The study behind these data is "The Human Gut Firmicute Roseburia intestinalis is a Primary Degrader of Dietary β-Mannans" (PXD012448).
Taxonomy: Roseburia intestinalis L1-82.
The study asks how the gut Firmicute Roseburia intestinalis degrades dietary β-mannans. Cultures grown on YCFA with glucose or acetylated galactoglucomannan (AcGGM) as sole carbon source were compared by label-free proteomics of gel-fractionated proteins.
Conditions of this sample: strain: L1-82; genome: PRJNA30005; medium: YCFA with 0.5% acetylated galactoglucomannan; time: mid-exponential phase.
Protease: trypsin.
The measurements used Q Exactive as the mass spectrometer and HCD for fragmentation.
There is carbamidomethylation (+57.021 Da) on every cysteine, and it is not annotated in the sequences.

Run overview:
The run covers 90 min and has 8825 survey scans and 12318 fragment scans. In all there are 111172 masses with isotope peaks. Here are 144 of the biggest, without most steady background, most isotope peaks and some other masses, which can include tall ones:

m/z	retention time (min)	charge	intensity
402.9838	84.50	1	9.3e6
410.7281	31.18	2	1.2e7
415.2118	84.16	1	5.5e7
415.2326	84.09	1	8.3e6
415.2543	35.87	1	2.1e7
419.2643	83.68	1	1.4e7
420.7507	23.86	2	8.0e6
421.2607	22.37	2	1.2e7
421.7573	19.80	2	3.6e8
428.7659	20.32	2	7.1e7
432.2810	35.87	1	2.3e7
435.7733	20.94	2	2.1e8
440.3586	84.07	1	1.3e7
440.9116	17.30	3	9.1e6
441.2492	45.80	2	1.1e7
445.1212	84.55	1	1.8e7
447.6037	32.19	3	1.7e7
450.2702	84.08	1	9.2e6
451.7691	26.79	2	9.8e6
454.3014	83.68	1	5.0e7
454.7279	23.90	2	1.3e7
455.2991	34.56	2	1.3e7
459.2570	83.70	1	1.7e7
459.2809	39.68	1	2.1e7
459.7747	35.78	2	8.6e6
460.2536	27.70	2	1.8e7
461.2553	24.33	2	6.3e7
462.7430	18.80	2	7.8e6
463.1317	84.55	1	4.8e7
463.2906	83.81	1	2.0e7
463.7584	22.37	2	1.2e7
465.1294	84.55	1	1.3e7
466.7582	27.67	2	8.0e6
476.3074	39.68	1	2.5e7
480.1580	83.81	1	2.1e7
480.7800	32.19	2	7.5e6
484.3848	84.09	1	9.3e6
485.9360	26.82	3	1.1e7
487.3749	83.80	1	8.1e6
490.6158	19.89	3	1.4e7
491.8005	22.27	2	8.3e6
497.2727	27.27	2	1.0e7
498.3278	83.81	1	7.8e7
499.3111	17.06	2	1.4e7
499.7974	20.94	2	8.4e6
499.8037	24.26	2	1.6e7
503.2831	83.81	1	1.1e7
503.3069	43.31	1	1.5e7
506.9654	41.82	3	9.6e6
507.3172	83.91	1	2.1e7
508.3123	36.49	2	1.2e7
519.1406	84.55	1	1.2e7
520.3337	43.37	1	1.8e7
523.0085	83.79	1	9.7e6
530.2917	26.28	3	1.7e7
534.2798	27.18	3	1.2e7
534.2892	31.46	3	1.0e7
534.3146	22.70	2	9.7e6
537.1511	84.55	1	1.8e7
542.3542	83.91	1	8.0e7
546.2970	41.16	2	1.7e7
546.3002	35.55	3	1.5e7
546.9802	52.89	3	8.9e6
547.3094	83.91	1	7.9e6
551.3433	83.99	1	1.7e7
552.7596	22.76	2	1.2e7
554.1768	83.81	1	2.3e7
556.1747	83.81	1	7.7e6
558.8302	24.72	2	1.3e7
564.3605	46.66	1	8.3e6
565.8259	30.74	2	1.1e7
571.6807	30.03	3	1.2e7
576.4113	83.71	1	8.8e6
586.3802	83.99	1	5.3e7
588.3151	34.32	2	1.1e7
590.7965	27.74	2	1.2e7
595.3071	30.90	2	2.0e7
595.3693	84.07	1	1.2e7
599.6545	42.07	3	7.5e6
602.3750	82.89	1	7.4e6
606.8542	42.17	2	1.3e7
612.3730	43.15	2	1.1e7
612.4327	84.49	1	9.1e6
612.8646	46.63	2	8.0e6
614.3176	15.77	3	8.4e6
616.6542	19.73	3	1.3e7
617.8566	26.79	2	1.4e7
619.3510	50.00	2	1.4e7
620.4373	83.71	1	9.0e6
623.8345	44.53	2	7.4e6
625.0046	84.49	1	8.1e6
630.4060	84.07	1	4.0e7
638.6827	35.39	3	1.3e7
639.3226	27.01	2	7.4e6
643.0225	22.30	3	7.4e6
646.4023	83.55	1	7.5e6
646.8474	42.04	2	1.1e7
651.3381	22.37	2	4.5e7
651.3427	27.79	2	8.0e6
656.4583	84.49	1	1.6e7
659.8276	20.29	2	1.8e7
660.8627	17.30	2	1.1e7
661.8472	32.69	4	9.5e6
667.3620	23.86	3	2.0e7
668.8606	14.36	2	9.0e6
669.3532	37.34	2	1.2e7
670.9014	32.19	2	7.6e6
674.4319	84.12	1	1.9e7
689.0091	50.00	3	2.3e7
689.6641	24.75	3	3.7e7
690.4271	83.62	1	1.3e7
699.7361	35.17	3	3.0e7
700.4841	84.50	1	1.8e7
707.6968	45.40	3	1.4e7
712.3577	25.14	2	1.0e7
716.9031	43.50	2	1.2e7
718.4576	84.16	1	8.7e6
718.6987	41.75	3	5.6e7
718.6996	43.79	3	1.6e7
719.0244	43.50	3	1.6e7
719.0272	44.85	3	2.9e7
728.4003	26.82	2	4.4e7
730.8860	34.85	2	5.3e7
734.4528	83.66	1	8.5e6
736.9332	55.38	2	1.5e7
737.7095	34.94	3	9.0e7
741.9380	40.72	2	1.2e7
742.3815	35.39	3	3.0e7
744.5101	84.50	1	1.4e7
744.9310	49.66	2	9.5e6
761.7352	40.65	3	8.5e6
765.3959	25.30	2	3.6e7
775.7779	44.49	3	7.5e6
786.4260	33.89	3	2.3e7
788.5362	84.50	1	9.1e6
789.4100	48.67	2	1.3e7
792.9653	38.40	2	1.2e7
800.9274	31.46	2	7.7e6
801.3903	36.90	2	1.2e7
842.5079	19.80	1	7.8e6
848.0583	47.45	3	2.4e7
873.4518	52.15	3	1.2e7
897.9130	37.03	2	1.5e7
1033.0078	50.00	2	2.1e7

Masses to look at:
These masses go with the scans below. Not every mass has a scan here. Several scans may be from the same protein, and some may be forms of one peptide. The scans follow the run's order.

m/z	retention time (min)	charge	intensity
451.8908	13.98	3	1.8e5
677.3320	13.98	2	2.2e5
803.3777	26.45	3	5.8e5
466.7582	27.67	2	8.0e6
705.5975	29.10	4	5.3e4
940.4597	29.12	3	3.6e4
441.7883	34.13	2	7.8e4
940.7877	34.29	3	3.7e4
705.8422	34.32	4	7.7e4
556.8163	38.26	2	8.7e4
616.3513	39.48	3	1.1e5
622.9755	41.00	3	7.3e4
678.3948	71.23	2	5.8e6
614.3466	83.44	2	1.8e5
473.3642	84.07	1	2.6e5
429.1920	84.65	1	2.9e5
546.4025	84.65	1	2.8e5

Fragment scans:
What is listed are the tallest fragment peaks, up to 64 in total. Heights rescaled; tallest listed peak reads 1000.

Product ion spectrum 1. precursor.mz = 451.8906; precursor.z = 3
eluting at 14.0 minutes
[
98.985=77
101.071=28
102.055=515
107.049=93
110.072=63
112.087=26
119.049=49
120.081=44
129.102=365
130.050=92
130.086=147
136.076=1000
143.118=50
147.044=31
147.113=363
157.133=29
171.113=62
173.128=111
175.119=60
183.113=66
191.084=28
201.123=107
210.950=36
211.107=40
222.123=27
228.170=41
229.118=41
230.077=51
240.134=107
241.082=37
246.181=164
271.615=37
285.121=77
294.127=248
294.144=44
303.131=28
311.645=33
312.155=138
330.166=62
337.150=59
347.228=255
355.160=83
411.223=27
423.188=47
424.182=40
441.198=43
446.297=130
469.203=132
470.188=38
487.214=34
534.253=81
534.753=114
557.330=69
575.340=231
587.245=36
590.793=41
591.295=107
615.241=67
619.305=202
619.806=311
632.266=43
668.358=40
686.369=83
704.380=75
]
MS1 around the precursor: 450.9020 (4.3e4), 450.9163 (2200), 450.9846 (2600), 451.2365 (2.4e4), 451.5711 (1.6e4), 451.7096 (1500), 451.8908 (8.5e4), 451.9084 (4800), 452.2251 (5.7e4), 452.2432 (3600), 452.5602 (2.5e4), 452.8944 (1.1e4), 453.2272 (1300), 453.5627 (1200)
Top hit: EKDNYEEVTVK
Confidence: 99%
Explained peaks: a(1) = 102.055, y(1)-H2O = 129.102, y(1)-NH3 = 130.086, Y immonium = 136.076, y(1) = 147.113, internal-VT-CO = 173.128, internal-VT-H2O = 183.113, internal-VT = 201.123, internal-EV-H2O = 211.107, y(2)-H2O = 228.170, internal-EV = 229.118, internal-DN = 230.077, b(2)-H2O = 240.134, y(2) = 246.181, internal-EVT-H2O = 312.155, internal-EVT = 330.166, y(3) = 347.228, b(3)-H2O = 355.160, y(4) = 446.297, b(4)-H2O = 469.203, b(4)-NH3 = 470.188, b(4) = 487.214, y(5)-H2O = 557.330, y(5) = 575.340, b(5)-H2O = 632.266, y(6)-H2O = 686.369, y(6) = 704.380

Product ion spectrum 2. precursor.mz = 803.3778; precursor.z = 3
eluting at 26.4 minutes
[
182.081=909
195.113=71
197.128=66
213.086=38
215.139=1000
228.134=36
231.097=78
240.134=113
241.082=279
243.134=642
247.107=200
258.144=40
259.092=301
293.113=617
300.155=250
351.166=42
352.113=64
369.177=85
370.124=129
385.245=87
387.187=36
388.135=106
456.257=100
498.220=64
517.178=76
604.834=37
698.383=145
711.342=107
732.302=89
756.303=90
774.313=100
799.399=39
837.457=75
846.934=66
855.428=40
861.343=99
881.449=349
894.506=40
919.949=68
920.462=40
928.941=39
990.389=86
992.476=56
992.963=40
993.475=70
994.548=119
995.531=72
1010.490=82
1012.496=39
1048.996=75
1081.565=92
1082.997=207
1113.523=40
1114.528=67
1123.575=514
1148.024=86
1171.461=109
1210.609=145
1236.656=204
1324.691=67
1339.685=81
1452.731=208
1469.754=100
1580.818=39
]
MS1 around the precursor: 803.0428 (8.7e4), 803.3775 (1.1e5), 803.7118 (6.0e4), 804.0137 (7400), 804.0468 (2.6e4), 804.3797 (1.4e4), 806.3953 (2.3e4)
Top hit: IEGLERPVNDISEKEEEEEY selected as M+1
Confidence: 99%
Explained peaks: y(1) = 182.081, internal-PV = 197.128, a(2) = 215.139, internal-EE-CO = 231.097, internal-EK-H2O = 240.134, internal-EE-H2O = 241.082, b(2) = 243.134, internal-EK = 258.144, internal-EE = 259.092, y(2)-H2O = 293.113, b(3) = 300.155, internal-EKE-H2O = 369.177, internal-EEE-H2O = 370.124, internal-EKE = 387.187, internal-EEE = 388.135, internal-GLER = 456.257, internal-EEEE = 517.178, b(6) = 698.383, b(8) = 894.506, b(18)^2+ = 1048.996, y(18)^2+ = 1082.997, b(19)^2+ = 1113.523, b(10) = 1123.575, y(9) = 1171.461, b(11) = 1236.656, b(13) = 1452.731, b(14) = 1580.818

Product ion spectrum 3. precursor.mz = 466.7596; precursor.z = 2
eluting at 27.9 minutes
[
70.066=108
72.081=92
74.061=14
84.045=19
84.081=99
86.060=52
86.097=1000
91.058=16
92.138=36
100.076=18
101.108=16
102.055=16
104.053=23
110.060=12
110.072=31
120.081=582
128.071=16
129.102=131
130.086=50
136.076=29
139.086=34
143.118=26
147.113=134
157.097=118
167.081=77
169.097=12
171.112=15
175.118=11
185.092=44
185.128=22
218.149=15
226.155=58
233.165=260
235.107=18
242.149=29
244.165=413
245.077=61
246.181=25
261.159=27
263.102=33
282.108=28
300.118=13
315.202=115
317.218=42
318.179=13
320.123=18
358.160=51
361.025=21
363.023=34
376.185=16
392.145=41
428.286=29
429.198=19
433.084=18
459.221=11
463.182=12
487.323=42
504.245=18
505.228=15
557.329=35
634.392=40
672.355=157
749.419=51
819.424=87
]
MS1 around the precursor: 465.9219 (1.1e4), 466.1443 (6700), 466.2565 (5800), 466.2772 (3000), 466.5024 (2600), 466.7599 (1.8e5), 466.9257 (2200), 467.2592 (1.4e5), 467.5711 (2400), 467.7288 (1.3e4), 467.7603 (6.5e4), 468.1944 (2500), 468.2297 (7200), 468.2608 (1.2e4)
Top hit: LFDEIAPK
Confidence: 99%
Explained peaks: P immonium = 70.066, E-H2O immonium = 84.045, K-NH3 immonium = 84.081, L/I immonium = 86.097, K immonium = 101.108, E immonium = 102.055, F immonium = 120.081, y(1)-H2O = 129.102, y(1)-NH3 = 130.086, y(1) = 147.113, internal-AP = 169.097, internal-IA = 185.128, y(2)-H2O = 226.155, a(2) = 233.165, internal-FD-CO = 235.107, y(2) = 244.165, internal-DE = 245.077, b(2) = 261.159, internal-FD = 263.102, y(3) = 315.202, internal-DEI = 358.160, b(3) = 376.185, internal-FDE = 392.145, y(4) = 428.286, internal-DEIA = 429.198, b(4) = 505.228, y(5) = 557.329, y(6) = 672.355, y(7) = 819.424

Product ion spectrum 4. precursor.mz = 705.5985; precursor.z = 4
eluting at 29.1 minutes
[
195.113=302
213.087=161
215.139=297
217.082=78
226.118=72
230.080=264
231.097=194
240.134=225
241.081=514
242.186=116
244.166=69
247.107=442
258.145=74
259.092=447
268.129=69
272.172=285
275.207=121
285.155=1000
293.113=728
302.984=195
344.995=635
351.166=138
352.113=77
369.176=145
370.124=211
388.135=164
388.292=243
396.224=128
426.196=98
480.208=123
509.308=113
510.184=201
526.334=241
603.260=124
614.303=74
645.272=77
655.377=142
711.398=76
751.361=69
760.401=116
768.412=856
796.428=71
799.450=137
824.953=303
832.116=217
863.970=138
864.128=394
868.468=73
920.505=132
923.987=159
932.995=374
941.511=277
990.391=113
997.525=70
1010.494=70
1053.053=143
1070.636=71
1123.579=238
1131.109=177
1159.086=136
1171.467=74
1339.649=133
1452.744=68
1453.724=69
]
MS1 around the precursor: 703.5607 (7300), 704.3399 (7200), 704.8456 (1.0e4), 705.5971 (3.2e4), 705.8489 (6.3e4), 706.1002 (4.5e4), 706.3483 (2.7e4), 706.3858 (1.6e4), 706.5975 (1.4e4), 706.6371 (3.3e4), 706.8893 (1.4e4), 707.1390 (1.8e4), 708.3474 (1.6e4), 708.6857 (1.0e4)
Top hit: NGIKIEGLERPVNDISEKEEEEEY
Confidence: 90%
Explained peaks: b(3)-NH3 = 268.129, b(3) = 285.155, y(2)-H2O = 293.113, internal-EEE-H2O = 370.124, internal-EEE = 388.135, b(4)-NH3 = 396.224, internal-PVND = 426.196, b(5)-NH3 = 509.308, b(5) = 526.334, b(6) = 655.377, b(14)^2+ = 768.412, b(15)^2+ = 824.953, b(16)^2+ = 868.468, b(17)-H2O^2+ = 923.987, b(17)^2+ = 932.995, b(19)-NH3^2+ = 1053.053, y(9) = 1171.467

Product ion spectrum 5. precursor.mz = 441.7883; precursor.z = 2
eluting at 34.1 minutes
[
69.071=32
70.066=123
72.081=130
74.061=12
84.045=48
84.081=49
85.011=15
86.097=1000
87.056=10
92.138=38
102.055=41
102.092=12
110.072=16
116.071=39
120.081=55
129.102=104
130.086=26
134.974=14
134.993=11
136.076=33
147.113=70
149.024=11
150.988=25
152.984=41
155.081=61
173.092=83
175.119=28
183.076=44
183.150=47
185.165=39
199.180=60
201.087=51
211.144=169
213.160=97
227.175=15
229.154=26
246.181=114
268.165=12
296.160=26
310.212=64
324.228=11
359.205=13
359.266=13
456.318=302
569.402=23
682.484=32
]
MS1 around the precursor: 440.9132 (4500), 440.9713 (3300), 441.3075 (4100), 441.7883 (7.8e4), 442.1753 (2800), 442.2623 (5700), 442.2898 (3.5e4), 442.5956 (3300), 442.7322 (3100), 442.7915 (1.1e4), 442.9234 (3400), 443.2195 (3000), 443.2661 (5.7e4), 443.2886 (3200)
Top hit: EALIPLVK
Confidence: 99%
Explained peaks: P immonium = 70.066, V immonium = 72.081, E-H2O immonium = 84.045, K-NH3 immonium = 84.081, L/I immonium = 86.097, a(1) = 102.055, y(1)-H2O = 129.102, y(1)-NH3 = 130.086, y(1) = 147.113, a(2) = 173.092, b(2)-H2O = 183.076, internal-IP-CO = 183.150, internal-LV-CO = 185.165, internal-LI-CO = 199.180, b(2) = 201.087, internal-IP = 211.144, internal-LV = 213.160, internal-LI = 227.175, y(2)-NH3 = 229.154, y(2) = 246.181, b(3)-H2O = 296.160, internal-PLV = 310.212, internal-LIP = 324.228, y(3) = 359.266, y(4) = 456.318, y(5) = 569.402, y(6) = 682.484

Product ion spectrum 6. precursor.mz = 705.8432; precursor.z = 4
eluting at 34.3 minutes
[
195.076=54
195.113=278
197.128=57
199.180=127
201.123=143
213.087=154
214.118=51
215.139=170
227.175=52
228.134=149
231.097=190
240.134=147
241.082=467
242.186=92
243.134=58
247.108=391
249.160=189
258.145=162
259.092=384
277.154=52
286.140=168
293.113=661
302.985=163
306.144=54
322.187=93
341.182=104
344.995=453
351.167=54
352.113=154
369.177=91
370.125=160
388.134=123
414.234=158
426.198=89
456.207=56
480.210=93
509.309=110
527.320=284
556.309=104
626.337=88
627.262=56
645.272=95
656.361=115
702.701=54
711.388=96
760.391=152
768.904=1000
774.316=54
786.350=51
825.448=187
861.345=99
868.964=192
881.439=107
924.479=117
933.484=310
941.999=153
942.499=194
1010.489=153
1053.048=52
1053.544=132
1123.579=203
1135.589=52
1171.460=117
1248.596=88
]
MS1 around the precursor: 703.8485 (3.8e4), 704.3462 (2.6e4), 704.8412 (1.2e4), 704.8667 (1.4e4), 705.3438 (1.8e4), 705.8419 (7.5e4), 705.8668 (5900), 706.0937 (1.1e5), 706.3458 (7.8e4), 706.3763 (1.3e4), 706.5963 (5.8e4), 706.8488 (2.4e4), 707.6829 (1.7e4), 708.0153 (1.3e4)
Relative to scan 4, the neutral mass is about 0.98 Da heavier. Shared peaks include scan 4's y(9). Moved by the same mass, divided by the ion's charge: scan 4's b(3) to 286.140, b(5) to 527.320, b(6) to 656.361, b(14)^2+ to 768.904, b(15)^2+ to 825.448.
Top hit: N(deam)GIKIEGLERPVNDISEKEEEEEY
Confidence: 85%
Explained peaks: a(3) = 258.145, b(3) = 286.140, y(2)-H2O = 293.113, internal-EEE-H2O = 370.125, internal-EEE = 388.134, b(4) = 414.234, internal-PVND = 426.198, b(5)-H2O = 509.309, b(5) = 527.320, b(10)^2+ = 556.309, b(6) = 656.361, b(13)^2+ = 711.388, b(14)-NH3^2+ = 760.391, b(14)^2+ = 768.904, b(15)^2+ = 825.448, b(16)^2+ = 868.964, b(17)-H2O^2+ = 924.479, b(17)^2+ = 933.484, b(19)-H2O^2+ = 1053.048, b(19)-NH3^2+ = 1053.544, y(9) = 1171.460

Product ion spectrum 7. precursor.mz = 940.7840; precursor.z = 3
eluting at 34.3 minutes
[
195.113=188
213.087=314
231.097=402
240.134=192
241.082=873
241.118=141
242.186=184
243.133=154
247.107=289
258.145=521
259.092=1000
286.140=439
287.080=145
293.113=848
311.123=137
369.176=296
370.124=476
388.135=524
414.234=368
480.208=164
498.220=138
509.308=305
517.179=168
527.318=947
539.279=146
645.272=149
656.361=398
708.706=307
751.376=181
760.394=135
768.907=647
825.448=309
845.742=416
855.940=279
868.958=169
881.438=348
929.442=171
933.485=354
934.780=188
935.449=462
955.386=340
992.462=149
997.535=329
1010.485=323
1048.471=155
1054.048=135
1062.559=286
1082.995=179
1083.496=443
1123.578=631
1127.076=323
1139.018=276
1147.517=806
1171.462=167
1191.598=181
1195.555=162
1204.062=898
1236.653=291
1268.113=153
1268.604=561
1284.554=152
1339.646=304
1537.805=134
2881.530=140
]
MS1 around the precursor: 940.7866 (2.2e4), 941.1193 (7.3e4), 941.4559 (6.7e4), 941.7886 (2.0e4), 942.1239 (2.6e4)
The same neutral mass as scan 6, at another charge and at about the same time. Recurring here: that scan's b(4), b(5), b(6), b(14)^2+, b(15)^2+, b(16)^2+, b(17)^2+ and y(9).
Top hit: N(deam)GIKIEGLERPVNDISEKEEEEEY
Confidence: 85%
Explained peaks: internal-EE-CO = 231.097, internal-EE-H2O = 241.082, internal-IK = 242.186, internal-IE = 243.133, a(3) = 258.145, internal-EE = 259.092, b(3) = 286.140, y(2)-H2O = 293.113, y(2) = 311.123, internal-EEE-H2O = 370.124, internal-EEE = 388.135, b(4) = 414.234, b(5)-H2O = 509.308, internal-EEEE = 517.179, b(5) = 527.318, internal-PVNDI = 539.279, b(6) = 656.361, b(14)-NH3^2+ = 760.394, b(14)^2+ = 768.907, b(15)^2+ = 825.448, y(21)^3+ = 845.742, b(16)^2+ = 868.958, b(17)^2+ = 933.485, precursor-H2O^3+ = 934.780, y(7) = 955.386, b(18)^2+ = 997.535, y(18)^2+ = 1082.995, y(18)^2+ isotope = 1083.496, y(19)^2+ = 1147.517, y(9) = 1171.462, y(20)-NH3^2+ = 1195.555, y(20)^2+ = 1204.062, y(21)^2+ = 1268.113, y(10) = 1284.554

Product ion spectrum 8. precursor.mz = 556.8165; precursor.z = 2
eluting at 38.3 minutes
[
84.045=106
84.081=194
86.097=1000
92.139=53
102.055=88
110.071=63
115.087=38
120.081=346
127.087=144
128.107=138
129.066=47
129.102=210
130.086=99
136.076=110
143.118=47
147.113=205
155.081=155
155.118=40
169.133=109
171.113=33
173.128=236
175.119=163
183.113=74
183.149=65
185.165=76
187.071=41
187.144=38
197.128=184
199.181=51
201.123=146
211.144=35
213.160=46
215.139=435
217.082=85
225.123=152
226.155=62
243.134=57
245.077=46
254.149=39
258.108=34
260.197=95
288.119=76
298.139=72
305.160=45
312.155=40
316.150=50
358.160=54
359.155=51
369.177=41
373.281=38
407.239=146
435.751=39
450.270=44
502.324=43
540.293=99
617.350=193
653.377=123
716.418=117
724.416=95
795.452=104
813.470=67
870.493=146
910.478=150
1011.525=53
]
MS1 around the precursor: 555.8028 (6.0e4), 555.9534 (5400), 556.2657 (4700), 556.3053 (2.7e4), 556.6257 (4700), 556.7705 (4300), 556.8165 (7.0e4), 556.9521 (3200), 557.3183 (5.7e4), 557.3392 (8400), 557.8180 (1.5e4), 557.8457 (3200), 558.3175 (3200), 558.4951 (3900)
Top hit: ELGPVDEILK
Confidence: 99%
Explained peaks: E-H2O immonium = 84.045, K-NH3 immonium = 84.081, L/I immonium = 86.097, a(1) = 102.055, internal-GP-CO = 127.087, y(1)-H2O = 129.102, y(1)-NH3 = 130.086, internal-LG-CO = 143.118, y(1) = 147.113, internal-GP = 155.081, internal-PV-CO = 169.133, internal-LG = 171.113, internal-PV = 197.128, a(2) = 215.139, internal-DE-CO = 217.082, b(2)-H2O = 225.123, b(2) = 243.134, internal-DE = 245.077, internal-GPV = 254.149, y(2) = 260.197, internal-PVD = 312.155, internal-DEI = 358.160, internal-GPVD = 369.177, y(3) = 373.281, y(7)^2+ = 407.239, y(8)^2+ = 435.751, y(4) = 502.324, y(5) = 617.350, y(6) = 716.418, y(7) = 813.470, y(8) = 870.493

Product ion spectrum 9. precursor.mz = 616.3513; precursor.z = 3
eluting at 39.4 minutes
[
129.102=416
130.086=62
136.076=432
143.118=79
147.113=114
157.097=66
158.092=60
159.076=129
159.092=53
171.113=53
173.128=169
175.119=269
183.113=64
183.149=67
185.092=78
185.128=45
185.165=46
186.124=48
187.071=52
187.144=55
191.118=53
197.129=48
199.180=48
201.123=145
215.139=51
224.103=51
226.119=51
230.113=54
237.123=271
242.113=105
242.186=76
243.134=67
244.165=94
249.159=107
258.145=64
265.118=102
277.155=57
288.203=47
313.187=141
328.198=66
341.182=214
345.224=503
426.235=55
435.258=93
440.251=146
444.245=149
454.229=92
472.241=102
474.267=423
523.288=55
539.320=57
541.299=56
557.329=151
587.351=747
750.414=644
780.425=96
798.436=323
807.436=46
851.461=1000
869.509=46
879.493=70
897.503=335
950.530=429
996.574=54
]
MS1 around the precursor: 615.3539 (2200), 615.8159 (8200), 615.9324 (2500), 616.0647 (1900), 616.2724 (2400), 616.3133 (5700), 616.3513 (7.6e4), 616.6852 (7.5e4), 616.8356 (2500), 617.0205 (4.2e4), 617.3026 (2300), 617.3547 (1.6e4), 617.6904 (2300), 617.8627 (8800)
Top hit: IKESVPSGVVTYLEGIR
Confidence: 98%
Explained peaks: internal-GV-CO = 129.102, Y immonium = 136.076, internal-GI-CO = 143.118, internal-GV = 157.097, y(1)-NH3 = 158.092, internal-EG-CO = 159.076, internal-GI = 171.113, internal-VT-CO = 173.128, y(1) = 175.119, internal-VT-H2O = 183.113, internal-PS = 185.092, internal-EG = 187.071, internal-VP = 197.129, internal-VT = 201.123, internal-LE-CO = 215.139, internal-PSG-H2O = 224.103, internal-TY-CO = 237.123, internal-PSG = 242.113, b(2) = 242.186, internal-LE = 243.134, internal-YL-CO = 249.159, internal-KE = 258.145, internal-TY = 265.118, internal-YL = 277.155, y(2) = 288.203, y(3)-NH3 = 328.198, internal-VPSG = 341.182, y(3) = 345.224, y(7)^2+ = 426.235, b(4)-H2O = 440.251, internal-KESV = 444.245, y(4) = 474.267, b(5)-H2O = 539.320, internal-PSGVVT = 541.299, b(5) = 557.329, y(5) = 587.351, y(6) = 750.414, b(15)^2+ = 780.425, b(8) = 798.436, y(7) = 851.461, a(9) = 869.509, b(9)-H2O = 879.493, b(9) = 897.503, y(8) = 950.530, b(10) = 996.574

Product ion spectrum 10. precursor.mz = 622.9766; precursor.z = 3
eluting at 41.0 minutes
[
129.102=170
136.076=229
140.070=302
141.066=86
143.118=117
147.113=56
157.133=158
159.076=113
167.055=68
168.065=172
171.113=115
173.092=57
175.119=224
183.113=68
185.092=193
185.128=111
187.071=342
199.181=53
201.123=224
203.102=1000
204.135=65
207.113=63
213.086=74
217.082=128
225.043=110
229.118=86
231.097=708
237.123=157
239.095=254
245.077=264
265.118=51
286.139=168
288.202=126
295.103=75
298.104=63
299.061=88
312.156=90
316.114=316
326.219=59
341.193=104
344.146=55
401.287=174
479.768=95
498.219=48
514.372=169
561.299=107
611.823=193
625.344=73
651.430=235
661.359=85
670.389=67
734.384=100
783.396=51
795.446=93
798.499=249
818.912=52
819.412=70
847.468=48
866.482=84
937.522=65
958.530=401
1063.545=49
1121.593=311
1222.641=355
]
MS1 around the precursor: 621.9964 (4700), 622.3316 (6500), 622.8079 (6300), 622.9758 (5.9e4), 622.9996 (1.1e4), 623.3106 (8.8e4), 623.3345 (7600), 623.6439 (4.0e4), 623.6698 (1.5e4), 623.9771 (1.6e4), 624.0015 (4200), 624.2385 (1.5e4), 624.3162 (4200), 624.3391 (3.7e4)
Top hit: TEADEVTYCFHIILR
Confidence: 99%
Explained peaks: Y immonium = 136.076, internal-AD-CO = 159.076, y(1) = 175.119, internal-VT-H2O = 183.113, internal-AD = 187.071, internal-VT = 201.123, a(2) = 203.102, b(2)-H2O = 213.086, internal-DE-CO = 217.082, internal-EV = 229.118, b(2) = 231.097, internal-TY-CO = 237.123, internal-DE = 245.077, internal-TY = 265.118, y(2) = 288.202, internal-EAD-H2O = 298.104, internal-EAD = 316.114, y(5)^2+ = 326.219, internal-DEV = 344.146, y(3) = 401.287, y(7)^2+ = 479.768, y(4) = 514.372, y(8)^2+ = 561.299, y(9)^2+ = 611.823, y(5) = 651.430, y(10)^2+ = 661.359, y(12)^2+ = 783.396, y(6) = 798.499, y(13)^2+ = 818.912, y(13)^2+ isotope = 819.412, y(7) = 958.530, y(8) = 1121.593, y(9) = 1222.641

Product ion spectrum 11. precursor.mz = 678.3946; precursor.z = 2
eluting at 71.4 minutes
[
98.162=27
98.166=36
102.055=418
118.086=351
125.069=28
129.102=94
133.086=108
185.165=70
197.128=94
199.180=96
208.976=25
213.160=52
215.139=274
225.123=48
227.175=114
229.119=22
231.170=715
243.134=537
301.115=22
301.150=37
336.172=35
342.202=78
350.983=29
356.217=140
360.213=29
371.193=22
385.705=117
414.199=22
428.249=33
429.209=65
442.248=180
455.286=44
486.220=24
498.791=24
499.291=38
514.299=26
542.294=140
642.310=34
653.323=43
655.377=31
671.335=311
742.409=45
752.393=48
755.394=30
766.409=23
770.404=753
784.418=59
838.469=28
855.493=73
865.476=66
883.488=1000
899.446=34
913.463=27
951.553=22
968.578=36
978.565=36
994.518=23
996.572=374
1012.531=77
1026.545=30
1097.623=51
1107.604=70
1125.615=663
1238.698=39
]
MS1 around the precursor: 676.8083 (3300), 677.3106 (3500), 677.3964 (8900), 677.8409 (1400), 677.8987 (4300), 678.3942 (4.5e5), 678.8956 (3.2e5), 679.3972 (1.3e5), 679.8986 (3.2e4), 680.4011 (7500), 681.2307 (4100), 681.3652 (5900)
Top hit: KGDGALEVLLELV
Confidence: 99%
Explained peaks: E immonium = 102.055, y(1) = 118.086, internal-LL-CO = 199.180, y(2)-H2O = 213.160, internal-LE-CO = 215.139, internal-LE-H2O = 225.123, internal-LL = 227.175, internal-EV = 229.119, y(2) = 231.170, internal-LE = 243.134, internal-GDGA = 301.115, b(3) = 301.150, b(7)^2+ = 336.172, y(3)-H2O = 342.202, internal-LLE = 356.217, y(3) = 360.213, internal-GALE = 371.193, b(8)^2+ = 385.705, b(5) = 429.209, b(9)^2+ = 442.248, y(4)-H2O = 455.286, b(10)^2+ = 498.791, a(6) = 514.299, b(6) = 542.294, b(7)-H2O = 653.323, b(7) = 671.335, a(8) = 742.409, b(8)-H2O = 752.393, b(8) = 770.404, a(9) = 855.493, b(9)-H2O = 865.476, b(9) = 883.488, a(10) = 968.578, b(10)-H2O = 978.565, b(10) = 996.572, a(11) = 1097.623, b(11)-H2O = 1107.604, b(11) = 1125.615, b(12) = 1238.698

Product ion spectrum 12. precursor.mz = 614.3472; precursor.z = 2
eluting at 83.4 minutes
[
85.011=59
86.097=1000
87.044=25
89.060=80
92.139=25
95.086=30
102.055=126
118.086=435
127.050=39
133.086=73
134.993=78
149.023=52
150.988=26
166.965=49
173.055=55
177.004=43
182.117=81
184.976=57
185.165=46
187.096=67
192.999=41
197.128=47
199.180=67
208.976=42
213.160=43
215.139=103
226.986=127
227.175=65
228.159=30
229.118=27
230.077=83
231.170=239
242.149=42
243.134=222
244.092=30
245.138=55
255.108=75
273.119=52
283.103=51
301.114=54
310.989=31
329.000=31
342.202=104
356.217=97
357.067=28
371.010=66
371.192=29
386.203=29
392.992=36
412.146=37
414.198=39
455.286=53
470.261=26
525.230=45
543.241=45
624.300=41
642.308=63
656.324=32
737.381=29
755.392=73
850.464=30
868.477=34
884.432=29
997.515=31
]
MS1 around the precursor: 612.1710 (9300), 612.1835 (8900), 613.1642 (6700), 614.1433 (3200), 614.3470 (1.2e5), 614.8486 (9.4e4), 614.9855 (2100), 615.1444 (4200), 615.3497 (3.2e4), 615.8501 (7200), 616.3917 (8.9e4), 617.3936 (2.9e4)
Compared with scan 11, the neutral mass is about 128.09 Da lighter. Shared peaks include that scan's y(1) and y(2). Moved by the same mass: scan 11's b(3) to 173.055 (b(2) here), b(5) to 301.114 (b(4) here), b(6) to 414.198 (b(5) here), b(7) to 543.241 (b(6) here), b(8) to 642.308 (b(7) here).
Top hit: GDGALEVLLELV
Confidence: 99%
Explained peaks: L/I immonium = 86.097, E immonium = 102.055, y(1) = 118.086, b(2) = 173.055, internal-LL-CO = 199.180, y(2)-H2O = 213.160, internal-LE-CO = 215.139, internal-LL = 227.175, internal-EV = 229.118, b(3) = 230.077, y(2) = 231.170, internal-GAL = 242.149, internal-LE = 243.134, internal-DGA = 244.092, a(4) = 273.119, b(4)-H2O = 283.103, b(4) = 301.114, y(3)-H2O = 342.202, internal-LLE = 356.217, internal-GALE = 371.192, a(5) = 386.203, b(5) = 414.198, y(4)-H2O = 455.286, b(6)-H2O = 525.230, b(6) = 543.241, b(7)-H2O = 624.300, b(7) = 642.308, b(8)-H2O = 737.381, b(8) = 755.392, b(9)-H2O = 850.464, b(9) = 868.477, b(10) = 997.515

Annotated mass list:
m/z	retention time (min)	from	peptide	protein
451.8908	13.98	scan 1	EKDNYEEVTVK	rplQ
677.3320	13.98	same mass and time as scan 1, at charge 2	EKDNYEEVTVK	rplQ
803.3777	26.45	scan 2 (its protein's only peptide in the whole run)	IEGLERPVNDISEKEEEEEY selected as M+1	nifU (rests on one peptide)
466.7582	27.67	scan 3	LFDEIAPK	rplQ
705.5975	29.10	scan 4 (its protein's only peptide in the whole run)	NGIKIEGLERPVNDISEKEEEEEY	nifU (rests on one peptide)
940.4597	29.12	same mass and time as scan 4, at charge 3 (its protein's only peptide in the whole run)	NGIKIEGLERPVNDISEKEEEEEY	nifU (rests on one peptide)
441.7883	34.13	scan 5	EALIPLVK	ypwA
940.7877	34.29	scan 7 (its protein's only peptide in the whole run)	N(deam)GIKIEGLERPVNDISEKEEEEEY	nifU (rests on one peptide)
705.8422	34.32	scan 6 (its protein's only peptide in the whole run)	N(deam)GIKIEGLERPVNDISEKEEEEEY	nifU (rests on one peptide)
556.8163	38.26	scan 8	ELGPVDEILK	ypwA
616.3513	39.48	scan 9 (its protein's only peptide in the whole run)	IKESVPSGVVTYLEGIR	S1 RNA-binding domain-containing protein (A0A6L6XFC5) (rests on one peptide)
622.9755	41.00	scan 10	TEADEVTYCFHIILR	ypwA
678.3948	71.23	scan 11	KGDGALEVLLELV	rplQ
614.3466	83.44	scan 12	GDGALEVLLELV	rplQ
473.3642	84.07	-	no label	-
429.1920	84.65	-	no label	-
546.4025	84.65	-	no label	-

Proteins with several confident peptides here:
- Scans 1, 3, 11 and 12: 4 peptides of Large ribosomal subunit protein bL17 (rplQ, C7GCX2). These scans cover residues 55-65, 141-148 and 166-178 of its 178 residues.
- Scans 2, 4, 6 and 7: 2 peptides of Fe-S iron-sulfur cluster assembly protein, NifU family (nifU, C7GAZ6). These scans cover residues 122-145 of its 145 residues.
- Scans 5, 8 and 10: 3 peptides of Metal-dependent carboxypeptidase (ypwA, C7G902). These scans cover residues 179-186, 347-361 and 435-444 of its 500 residues.